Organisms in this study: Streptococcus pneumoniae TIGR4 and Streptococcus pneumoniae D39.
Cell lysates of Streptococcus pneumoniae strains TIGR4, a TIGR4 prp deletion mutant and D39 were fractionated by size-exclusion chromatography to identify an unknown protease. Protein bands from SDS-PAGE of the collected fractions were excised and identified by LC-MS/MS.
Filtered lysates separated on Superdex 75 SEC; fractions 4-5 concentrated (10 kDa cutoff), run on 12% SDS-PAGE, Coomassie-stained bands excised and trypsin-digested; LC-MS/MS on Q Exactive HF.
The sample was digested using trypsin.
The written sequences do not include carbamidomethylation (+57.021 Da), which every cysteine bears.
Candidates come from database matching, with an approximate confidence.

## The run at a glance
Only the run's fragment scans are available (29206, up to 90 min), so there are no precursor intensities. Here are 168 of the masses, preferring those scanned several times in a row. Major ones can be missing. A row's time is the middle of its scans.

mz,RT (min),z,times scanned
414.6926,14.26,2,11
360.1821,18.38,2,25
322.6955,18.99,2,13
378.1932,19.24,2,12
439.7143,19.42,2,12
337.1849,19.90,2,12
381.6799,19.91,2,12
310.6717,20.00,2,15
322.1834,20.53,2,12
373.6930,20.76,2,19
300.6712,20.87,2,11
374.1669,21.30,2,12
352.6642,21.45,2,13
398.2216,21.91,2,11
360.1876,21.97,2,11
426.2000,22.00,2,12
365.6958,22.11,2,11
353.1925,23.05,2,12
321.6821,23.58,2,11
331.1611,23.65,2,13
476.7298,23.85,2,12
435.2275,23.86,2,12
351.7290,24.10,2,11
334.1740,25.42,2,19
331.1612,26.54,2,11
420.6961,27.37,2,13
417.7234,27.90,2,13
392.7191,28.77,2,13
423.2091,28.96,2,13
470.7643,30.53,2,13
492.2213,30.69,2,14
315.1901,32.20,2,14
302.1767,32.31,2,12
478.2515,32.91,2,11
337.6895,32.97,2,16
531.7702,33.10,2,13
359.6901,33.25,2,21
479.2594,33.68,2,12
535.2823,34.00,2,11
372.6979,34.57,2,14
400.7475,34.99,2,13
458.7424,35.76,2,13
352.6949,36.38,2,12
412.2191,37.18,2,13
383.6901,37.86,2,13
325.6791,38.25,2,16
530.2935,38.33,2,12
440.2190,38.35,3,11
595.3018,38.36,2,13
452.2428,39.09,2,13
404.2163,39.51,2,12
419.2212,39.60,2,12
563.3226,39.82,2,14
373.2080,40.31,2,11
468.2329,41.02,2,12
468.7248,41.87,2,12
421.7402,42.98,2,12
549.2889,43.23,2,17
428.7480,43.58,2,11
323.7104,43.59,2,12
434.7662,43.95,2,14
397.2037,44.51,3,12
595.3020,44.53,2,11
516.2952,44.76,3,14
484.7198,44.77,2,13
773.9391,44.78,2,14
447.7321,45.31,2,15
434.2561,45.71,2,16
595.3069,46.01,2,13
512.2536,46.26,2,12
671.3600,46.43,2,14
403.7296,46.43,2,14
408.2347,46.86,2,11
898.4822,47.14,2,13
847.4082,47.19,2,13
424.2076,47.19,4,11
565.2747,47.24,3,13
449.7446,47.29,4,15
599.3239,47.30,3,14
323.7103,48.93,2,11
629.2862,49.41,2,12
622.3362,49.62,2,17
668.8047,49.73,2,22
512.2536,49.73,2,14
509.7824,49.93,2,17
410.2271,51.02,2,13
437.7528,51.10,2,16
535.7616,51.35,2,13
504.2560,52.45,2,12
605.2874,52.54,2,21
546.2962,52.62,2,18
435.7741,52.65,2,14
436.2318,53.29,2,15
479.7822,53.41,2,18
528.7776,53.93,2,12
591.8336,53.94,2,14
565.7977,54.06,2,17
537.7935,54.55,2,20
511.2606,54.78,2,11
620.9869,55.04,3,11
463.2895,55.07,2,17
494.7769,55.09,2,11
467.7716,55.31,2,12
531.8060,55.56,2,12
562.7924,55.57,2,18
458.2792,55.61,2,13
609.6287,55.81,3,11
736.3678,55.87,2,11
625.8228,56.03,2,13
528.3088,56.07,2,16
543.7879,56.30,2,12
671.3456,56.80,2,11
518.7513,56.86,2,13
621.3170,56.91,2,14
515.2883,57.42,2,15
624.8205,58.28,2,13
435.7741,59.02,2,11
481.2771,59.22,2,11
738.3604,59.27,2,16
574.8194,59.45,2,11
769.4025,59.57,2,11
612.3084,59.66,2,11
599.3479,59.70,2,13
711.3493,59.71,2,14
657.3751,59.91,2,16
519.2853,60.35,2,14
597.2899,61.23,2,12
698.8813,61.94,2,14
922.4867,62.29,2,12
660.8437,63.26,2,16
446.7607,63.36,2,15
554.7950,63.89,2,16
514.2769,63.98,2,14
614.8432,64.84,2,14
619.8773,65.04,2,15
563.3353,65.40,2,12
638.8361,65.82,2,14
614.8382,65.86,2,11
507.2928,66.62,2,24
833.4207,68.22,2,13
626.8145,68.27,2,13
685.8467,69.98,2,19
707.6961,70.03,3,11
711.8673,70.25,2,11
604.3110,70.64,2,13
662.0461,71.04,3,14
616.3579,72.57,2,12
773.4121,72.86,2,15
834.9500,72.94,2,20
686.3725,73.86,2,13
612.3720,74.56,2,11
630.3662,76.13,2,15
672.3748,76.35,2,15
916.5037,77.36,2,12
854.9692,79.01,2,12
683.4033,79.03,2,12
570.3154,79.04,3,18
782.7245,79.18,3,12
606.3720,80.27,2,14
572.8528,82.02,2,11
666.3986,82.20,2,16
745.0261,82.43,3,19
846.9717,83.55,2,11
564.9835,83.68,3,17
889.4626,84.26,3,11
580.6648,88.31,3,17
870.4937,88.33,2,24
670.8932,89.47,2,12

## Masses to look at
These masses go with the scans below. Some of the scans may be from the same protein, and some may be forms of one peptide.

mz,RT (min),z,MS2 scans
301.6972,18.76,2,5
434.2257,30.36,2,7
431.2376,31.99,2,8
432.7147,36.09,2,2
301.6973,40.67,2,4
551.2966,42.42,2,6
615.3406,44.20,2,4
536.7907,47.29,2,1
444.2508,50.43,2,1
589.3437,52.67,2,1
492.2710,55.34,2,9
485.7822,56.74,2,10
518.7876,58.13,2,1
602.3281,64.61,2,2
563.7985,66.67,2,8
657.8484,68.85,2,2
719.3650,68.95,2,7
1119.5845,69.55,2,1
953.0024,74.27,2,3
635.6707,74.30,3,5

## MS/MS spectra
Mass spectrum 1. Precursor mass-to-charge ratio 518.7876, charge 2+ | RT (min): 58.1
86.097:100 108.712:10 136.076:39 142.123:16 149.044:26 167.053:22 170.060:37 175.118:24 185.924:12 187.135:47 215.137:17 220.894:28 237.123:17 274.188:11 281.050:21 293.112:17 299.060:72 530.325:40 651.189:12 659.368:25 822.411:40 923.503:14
Matched peaks: {"y1 +R": 175.12, "y4 +IIE": 530.33, "y5 +E": 659.37, "b2 +IT": 215.14, "L/I immonium": 86.10, "Y immonium": 136.08}
First choice: ITYEIIER
Match confidence: 99%

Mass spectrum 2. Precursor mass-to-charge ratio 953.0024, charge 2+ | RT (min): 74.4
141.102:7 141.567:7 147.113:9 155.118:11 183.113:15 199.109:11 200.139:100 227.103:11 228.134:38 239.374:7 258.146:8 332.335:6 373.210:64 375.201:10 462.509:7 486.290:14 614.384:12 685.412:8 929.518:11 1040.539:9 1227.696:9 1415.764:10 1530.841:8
Matched peaks: {"y1 +K": 147.11, "y3 +PE": 373.21, "y4 +L": 486.29, "y5 +K": 614.38, "y8 +SLD": 929.52, "y11 +GIQ": 1227.70, "y13 +ST": 1415.76, "b2 +NI": 228.13, "b3 +F": 375.20, "y2-H2O": 258.15, "a2": 200.14, "PE internal": 227.10}
First choice: NIFDSTGIQSLDKLPEK
Match confidence: 99%

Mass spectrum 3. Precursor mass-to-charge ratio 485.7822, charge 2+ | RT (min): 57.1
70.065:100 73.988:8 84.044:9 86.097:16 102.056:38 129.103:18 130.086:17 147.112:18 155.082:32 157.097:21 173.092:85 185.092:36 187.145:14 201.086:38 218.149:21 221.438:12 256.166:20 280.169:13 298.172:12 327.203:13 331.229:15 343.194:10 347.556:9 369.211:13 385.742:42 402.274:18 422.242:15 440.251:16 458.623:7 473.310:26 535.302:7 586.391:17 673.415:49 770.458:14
Matched peaks: {"y1 +K": 147.11, "y2 +A": 218.15, "y3 +L": 331.23, "y4 +A": 402.27, "y5 +A": 473.31, "y6 +I": 586.39, "y7 +S": 673.42, "y8(2+) +P": 385.74, "b2 +AE": 201.09, "y1-H2O": 129.10, "y1-NH3": 130.09, "a2": 173.09, "PS-CO internal": 157.10, "PS internal": 185.09, "IAA internal": 256.17, "AALA internal": 327.20, "SIAA internal": 343.19, "PSIA internal": 369.21, "PSIAA internal": 440.25, "P immonium": 70.07, "E-H2O immonium": 84.04, "L/I immonium": 86.10, "E immonium": 102.06}
First choice: AEPSIAALAK
Match confidence: 99%

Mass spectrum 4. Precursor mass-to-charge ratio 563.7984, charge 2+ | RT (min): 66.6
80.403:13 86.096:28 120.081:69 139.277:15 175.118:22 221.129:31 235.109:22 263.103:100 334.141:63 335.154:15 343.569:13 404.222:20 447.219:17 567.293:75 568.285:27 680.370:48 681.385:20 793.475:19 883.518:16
Matched peaks: {"y1 +R": 175.12, "y4 +ATG": 404.22, "y5 +Y": 567.29, "y6 +L": 680.37, "b2 +FD": 263.10, "b3 +A": 334.14, "b4 +L": 447.22, "a2": 235.11, "L/I immonium": 86.10, "F immonium": 120.08}
First choice: FDALLYATGR
Match confidence: 99%

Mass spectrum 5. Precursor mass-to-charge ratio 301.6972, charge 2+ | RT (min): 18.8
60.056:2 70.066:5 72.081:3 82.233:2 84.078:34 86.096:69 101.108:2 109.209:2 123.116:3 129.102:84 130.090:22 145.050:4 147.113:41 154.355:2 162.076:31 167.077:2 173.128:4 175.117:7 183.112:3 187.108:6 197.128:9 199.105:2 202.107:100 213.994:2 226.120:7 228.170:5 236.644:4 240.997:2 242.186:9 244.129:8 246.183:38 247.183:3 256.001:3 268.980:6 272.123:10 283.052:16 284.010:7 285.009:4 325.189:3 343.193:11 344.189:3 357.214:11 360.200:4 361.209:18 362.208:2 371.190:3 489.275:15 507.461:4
Matched peaks: none made
First choice: none found

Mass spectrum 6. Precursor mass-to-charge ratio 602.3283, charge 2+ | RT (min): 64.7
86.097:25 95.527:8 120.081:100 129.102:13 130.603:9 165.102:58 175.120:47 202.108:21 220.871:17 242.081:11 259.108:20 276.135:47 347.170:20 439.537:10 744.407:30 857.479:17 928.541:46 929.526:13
Matched peaks: {"y1 +R": 175.12, "y6": 744.41, "y7 +L": 857.48, "b2 +FQ": 276.14, "b3 +A": 347.17, "b2-NH3": 259.11, "L/I immonium": 86.10, "F immonium": 120.08}
First choice: FQALNQVLDR
Match confidence: 90%

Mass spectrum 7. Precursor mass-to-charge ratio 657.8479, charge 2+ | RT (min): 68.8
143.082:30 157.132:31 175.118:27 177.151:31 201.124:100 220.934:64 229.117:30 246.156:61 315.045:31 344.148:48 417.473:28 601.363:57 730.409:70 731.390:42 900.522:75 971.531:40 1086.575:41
Matched peaks: {"y1 +R": 175.12, "y2 +A": 246.16, "y5 +ILE": 601.36, "y6 +E": 730.41, "y8 +GL": 900.52, "y10 +DA": 1086.58, "b2 +VE": 229.12, "b3 +D": 344.15, "a2": 201.12}
First choice: VEDAGLEILEAR
Match confidence: 99%

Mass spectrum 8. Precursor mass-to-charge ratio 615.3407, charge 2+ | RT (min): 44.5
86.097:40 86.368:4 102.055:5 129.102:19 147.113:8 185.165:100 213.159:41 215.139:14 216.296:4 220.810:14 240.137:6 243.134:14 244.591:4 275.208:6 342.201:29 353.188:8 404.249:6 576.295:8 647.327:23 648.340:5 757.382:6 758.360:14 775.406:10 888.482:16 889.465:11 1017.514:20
Matched peaks: {"y1 +K": 147.11, "y2 +K": 275.21, "y3 +E": 404.25, "y5 +GD": 576.30, "y6 +A": 647.33, "y7 +Q": 775.41, "y8 +I": 888.48, "y9 +E": 1017.51, "b2 +VI": 213.16, "b3 +E": 342.20, "y1-H2O": 129.10, "y7-H2O": 757.38, "y7-NH3": 758.36, "a2": 185.17, "IE-CO internal": 215.14, "IE internal": 243.13, "L/I immonium": 86.10, "E immonium": 102.06}
First choice: VIEIQAGDEKK
Match confidence: 99%

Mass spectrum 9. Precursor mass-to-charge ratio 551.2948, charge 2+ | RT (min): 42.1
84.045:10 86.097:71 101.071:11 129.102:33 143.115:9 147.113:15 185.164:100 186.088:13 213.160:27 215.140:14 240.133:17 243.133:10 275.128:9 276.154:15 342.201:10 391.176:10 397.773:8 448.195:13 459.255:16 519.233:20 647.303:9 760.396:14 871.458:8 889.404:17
Compared with scan 8, this peptide measures about 128.09 Da lighter. Shared peaks include that scan's b2, b3 and y1. Shifted by that mass: that scan's y3 to 276.15 (y2 here), y5 to 448.20 (y4 here), y6 to 519.23 (y5 here), y7 to 647.30 (y6 here), y8 to 760.40 (y7 here).
Matched peaks: {"y1 +K": 147.11, "y2 +E": 276.15, "y3 +D": 391.18, "y4 +G": 448.20, "y5 +A": 519.23, "y6 +Q": 647.30, "y7 +I": 760.40, "b2 +VI": 213.16, "b3 +E": 342.20, "y1-H2O": 129.10, "a2": 185.16, "IE-CO internal": 215.14, "IE internal": 243.13, "E-H2O immonium": 84.05, "L/I immonium": 86.10, "Q immonium": 101.07}
First choice: VIEIQAGDEK
Match confidence: 99%

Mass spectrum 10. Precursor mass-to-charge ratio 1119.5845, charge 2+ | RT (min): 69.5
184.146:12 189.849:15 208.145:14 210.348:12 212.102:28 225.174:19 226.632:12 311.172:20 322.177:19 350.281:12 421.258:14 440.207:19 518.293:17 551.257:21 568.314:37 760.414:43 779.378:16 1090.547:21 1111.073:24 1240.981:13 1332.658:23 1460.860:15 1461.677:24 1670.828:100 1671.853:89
Matched peaks: {"y4": 518.29, "y6 +IE": 760.41, "y9 +NTD": 1090.55, "y11 +LE": 1332.66, "y14 +PLQ": 1670.83, "b5": 568.31, "b2-H2O": 208.15, "b4-H2O": 421.26, "parent-NH3(2+)": 1111.07, "PN internal": 212.10, "PNV internal": 311.17}
First choice: KPNVEPLQLENTDIELTER
Match confidence: 90%

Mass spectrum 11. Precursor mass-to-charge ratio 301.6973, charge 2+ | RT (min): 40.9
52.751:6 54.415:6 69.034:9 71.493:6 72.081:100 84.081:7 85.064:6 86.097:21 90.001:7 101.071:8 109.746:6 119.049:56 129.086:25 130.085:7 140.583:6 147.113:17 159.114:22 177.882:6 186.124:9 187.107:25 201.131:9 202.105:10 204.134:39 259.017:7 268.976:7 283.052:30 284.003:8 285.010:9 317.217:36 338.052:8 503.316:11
Matched peaks: none made
First choice: unassigned

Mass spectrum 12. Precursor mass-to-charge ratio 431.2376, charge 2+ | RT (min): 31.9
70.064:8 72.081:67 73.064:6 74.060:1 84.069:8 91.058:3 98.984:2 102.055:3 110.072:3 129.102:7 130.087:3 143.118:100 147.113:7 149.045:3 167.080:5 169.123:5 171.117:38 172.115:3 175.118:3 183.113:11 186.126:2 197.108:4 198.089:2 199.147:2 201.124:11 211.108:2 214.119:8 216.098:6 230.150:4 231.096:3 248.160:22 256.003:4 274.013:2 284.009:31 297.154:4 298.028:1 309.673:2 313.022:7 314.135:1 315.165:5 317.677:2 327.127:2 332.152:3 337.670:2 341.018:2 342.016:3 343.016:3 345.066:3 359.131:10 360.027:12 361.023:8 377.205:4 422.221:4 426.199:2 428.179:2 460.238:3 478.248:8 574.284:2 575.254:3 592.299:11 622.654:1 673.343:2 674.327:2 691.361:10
Matched peaks: {"y1 +K": 147.11, "y2 +T": 248.16, "y3 +E": 377.21, "y4 +T": 478.25, "y5 +N": 592.30, "y6 +V": 691.36, "y1-H2O": 129.10, "y1-NH3": 130.09, "y2-H2O": 230.15, "y4-H2O": 460.24, "y5-H2O": 574.28, "y6-H2O": 673.34, "y6-NH3": 674.33, "y6-NH3(2+)": 337.67, "a2": 143.12, "NT-H2O internal": 198.09, "VN internal": 214.12, "NT internal": 216.10, "TE internal": 231.10, "VNT-H2O internal": 297.15, "VNT internal": 315.17, "V immonium": 72.08, "T immonium": 74.06, "E immonium": 102.06}
First choice: AVVNTETK
Match confidence: 99%

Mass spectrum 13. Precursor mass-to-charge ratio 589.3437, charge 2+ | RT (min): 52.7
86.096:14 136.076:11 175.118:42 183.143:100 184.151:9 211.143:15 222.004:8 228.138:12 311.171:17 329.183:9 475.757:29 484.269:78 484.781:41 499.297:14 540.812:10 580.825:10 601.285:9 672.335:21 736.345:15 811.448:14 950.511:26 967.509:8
Matched peaks: {"y1 +R": 175.12, "y7": 811.45, "y8(2+) +R": 484.27, "b2 +IP": 211.14, "y8-NH3": 950.51, "y8-NH3(2+)": 475.76, "parent-NH3(2+)": 580.83, "L/I immonium": 86.10}
First choice: IPRTVLDAHR
Match confidence: 40%

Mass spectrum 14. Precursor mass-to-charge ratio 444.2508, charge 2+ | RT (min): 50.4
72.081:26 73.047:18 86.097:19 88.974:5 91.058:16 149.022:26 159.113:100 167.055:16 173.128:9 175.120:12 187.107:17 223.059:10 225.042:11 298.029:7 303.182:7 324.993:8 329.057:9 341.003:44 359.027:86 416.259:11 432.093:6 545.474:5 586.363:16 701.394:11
Matched peaks: {"y1 +R": 175.12, "y2 +Q": 303.18, "y3 +L": 416.26, "y5 +GI": 586.36, "y6 +D": 701.39, "b2 +SV": 187.11, "a2": 159.11, "V immonium": 72.08, "L/I immonium": 86.10}
First choice: SVDGILQR
Match confidence: 99%

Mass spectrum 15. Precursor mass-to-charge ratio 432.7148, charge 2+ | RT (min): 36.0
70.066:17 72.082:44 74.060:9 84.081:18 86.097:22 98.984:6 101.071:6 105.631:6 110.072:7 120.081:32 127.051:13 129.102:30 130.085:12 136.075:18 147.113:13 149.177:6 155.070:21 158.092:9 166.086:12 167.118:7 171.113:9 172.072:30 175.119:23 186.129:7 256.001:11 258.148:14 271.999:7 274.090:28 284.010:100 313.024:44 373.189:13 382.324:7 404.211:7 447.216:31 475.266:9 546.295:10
Matched peaks: {"y1 +K": 147.11, "y4 +GNE": 447.22, "y5 +V": 546.30, "y7(2+) +NF": 404.21, "b2 +GN": 172.07, "y1-H2O": 129.10, "y1-NH3": 130.09, "y2-H2O": 258.15, "V immonium": 72.08, "K-NH3 immonium": 84.08, "F immonium": 120.08}
First choice: GNFVGNEK
Match confidence: 90%

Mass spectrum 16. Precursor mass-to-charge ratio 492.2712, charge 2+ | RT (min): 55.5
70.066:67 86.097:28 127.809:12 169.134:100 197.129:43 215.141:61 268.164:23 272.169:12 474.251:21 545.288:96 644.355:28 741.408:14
Matched peaks: {"y2 +PR": 272.17, "y4 +AM": 474.25, "y5 +A": 545.29, "y6 +V": 644.36, "y7 +P": 741.41, "a2": 215.14, "PV-CO internal": 169.13, "PV internal": 197.13, "PVA internal": 268.16, "P immonium": 70.07, "L/I immonium": 86.10}
First choice: EIPVAAMPR
Match confidence: 99%

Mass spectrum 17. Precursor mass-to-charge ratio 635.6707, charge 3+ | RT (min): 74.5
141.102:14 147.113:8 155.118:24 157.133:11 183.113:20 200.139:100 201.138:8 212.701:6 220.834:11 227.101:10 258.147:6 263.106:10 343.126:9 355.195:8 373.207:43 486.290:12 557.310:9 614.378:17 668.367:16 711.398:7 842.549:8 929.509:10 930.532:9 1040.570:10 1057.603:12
Same neutral mass as scan 2, at another charge and at about the same time. The peaks in common include that scan's y1, y3, y4 and y5.
Matched peaks: {"y1 +K": 147.11, "y3 +PE": 373.21, "y4 +L": 486.29, "y5 +K": 614.38, "y9": 1057.60, "y2-H2O": 258.15, "y3-H2O": 355.20, "y6-H2O": 711.40, "y9-NH3": 1040.57, "a2": 200.14, "PE internal": 227.10}
First choice: NIFDSTGIQSLDKLPEK
Match confidence: 90%

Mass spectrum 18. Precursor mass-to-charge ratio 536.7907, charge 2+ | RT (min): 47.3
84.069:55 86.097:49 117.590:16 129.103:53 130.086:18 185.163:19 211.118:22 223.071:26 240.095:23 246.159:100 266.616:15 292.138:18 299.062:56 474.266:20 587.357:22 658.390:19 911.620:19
Matched peaks: {"y2 +AR": 246.16, "y4 +ID": 474.27, "y5 +I": 587.36, "y6 +A": 658.39, "b2-NH3": 240.10, "L/I immonium": 86.10}
First choice: QQASAIIDAR
Match confidence: 90%

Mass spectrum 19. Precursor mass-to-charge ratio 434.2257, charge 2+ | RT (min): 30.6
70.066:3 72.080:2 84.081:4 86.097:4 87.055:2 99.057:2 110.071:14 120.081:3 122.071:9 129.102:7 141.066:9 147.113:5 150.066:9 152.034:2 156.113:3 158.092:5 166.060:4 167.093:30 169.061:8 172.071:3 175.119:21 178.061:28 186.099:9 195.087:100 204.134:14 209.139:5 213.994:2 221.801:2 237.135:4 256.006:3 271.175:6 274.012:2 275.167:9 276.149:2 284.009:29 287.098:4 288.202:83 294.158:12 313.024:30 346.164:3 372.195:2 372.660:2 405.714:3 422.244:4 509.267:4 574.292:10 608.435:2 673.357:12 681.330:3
Matched peaks: {"y1 +R": 175.12, "y2 +L": 288.20, "y5 +NGD": 574.29, "y6 +V": 673.36, "y7(2+) +H": 405.71, "b2 +GH": 195.09, "b3 +V": 294.16, "y1-NH3": 158.09, "y2-NH3": 271.18, "b3-H2O": 276.15, "a2": 167.09, "NG internal": 172.07, "HV-CO internal": 209.14, "HV internal": 237.14, "NGD internal": 287.10, "V immonium": 72.08, "L/I immonium": 86.10, "N immonium": 87.06, "H immonium": 110.07}
First choice: GHVNGDLR
Match confidence: 99%

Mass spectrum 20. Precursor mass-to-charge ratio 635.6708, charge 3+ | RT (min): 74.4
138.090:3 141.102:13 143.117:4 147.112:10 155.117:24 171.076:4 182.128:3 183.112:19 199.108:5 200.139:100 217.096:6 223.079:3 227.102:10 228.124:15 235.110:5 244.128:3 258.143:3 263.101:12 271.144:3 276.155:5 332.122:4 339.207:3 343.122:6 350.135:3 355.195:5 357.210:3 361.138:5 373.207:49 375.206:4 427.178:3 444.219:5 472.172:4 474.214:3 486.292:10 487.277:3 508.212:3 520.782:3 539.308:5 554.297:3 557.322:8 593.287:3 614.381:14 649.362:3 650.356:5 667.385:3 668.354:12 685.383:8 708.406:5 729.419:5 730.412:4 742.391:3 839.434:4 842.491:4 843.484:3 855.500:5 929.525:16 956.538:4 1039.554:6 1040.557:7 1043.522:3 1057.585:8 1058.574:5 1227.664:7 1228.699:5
The same precursor as scan 17 and at about the same time. Shared peaks include that scan's y1, y3, y4, y5 and y9.
Matched peaks: {"y1 +K": 147.11, "y2 +E": 276.16, "y3 +P": 373.21, "y4 +L": 486.29, "y5 +K": 614.38, "y6 +D": 729.42, "y7 +L": 842.49, "y8 +S": 929.53, "y9 +Q": 1057.59, "y15(2+)": 839.43, "b3 +NIF": 375.21, "y2-H2O": 258.14, "y3-H2O": 355.20, "y9-NH3": 1040.56, "y9-NH3(2+)": 520.78, "a2": 200.14, "PE-CO internal": 199.11, "PE internal": 227.10, "DK internal": 244.13, "FD internal": 263.10, "FDS-H2O internal": 332.12, "FDS internal": 350.14, "LDK internal": 357.21}
First choice: NIFDSTGIQSLDKLPEK
Match confidence: 99%

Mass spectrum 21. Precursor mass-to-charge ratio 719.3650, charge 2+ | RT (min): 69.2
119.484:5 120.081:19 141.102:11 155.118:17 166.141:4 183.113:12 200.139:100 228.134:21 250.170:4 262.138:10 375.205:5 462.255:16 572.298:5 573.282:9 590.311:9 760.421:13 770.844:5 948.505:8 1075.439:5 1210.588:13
Compared with scan 2, this peptide measures about 467.27 Da lighter. Shared peaks include that scan's b2 and b3. Moved by the same mass: scan 2's y8 to 462.26 (y4 here), y11 to 760.42 (y7 here), y13 to 948.51 (y9 here).
Matched peaks: {"y2 +DK": 262.14, "y4 +SL": 462.26, "y5 +Q": 590.31, "y7 +GI": 760.42, "y9 +ST": 948.51, "y11 +FD": 1210.59, "b2 +NI": 228.13, "b3 +F": 375.21, "y5-H2O": 572.30, "y5-NH3": 573.28, "a2": 200.14, "F immonium": 120.08}
First choice: NIFDSTGIQSLDK
Match confidence: 99%

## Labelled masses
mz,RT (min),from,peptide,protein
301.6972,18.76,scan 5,no label,-
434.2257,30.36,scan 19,GHVNGDLR,"Oxidoreductase, pyridine nucleotide-disulfide, class I (A0A0H2UQW7)"
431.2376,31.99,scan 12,AVVNTETK,"Oxidoreductase, pyridine nucleotide-disulfide, class I (A0A0H2UQW7)"
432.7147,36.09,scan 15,GNFVGNEK,"Oxidoreductase, aldo/keto reductase family protein (A0A0H2ZLY3)"
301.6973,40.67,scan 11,no label,-
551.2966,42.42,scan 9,VIEIQAGDEK,"Oxidoreductase, pyridine nucleotide-disulfide, class I (A0A0H2UQW7)"
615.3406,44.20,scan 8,VIEIQAGDEKK,"Oxidoreductase, pyridine nucleotide-disulfide, class I (A0A0H2UQW7)"
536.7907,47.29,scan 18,QQASAIIDAR,Band 7 domain-containing protein (A0A0H2ZQD8)
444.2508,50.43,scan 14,SVDGILQR,"Oxidoreductase, aldo/keto reductase family protein (A0A0H2ZLY3)"
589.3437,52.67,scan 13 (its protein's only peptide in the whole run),IPRTVLDAHR (only a guess),"polC, if the peptide is right (rests on one peptide)"
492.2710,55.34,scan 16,EIPVAAMPR,"Oxidoreductase, pyridine nucleotide-disulfide, class I (A0A0H2UQW7)"
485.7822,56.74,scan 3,AEPSIAALAK,"Oxidoreductase, pyridine nucleotide-disulfide, class I (A0A0H2UQW7)"
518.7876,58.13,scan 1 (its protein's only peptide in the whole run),ITYEIIER,pyrR (rests on one peptide)
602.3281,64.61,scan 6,FQALNQVLDR,"Oxidoreductase, aldo/keto reductase family protein (A0A0H2ZLY3)"
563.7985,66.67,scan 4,FDALLYATGR,"Oxidoreductase, pyridine nucleotide-disulfide, class I (A0A0H2UQW7)"
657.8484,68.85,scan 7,VEDAGLEILEAR,Band 7 domain-containing protein (A0A0H2ZQD8)
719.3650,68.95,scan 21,NIFDSTGIQSLDK,"Oxidoreductase, pyridine nucleotide-disulfide, class I (A0A0H2UQW7)"
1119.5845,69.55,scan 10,KPNVEPLQLENTDIELTER,"Oxidoreductase, pyridine nucleotide-disulfide, class I (A0A0H2UQW7)"
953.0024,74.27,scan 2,NIFDSTGIQSLDKLPEK,"Oxidoreductase, pyridine nucleotide-disulfide, class I (A0A0H2UQW7)"
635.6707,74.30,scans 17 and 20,NIFDSTGIQSLDKLPEK,"Oxidoreductase, pyridine nucleotide-disulfide, class I (A0A0H2UQW7)"

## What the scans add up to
- Scans 2, 3, 4, 8, 9, 10, 12, 16, 17, 19, 20 and 21: 10 peptides of Oxidoreductase, pyridine nucleotide-disulfide, class I (SP_1588, A0A0H2UQW7). These scans cover residues 105-115, 143-159, 196-205, 242-270, 358-374 and 379-386 of its 438 residues.
- Scans 6, 14 and 15: 3 peptides of Oxidoreductase, aldo/keto reductase family protein (SPD_0693, A0A0H2ZLY3). These scans cover residues 101-108 and 227-244 of its 308 residues.
- Scans 7 and 18: 2 peptides of Band 7 domain-containing protein (SPD_1962, A0A0H2ZQD8). These scans cover residues 239-250 and 268-277 of its 335 residues.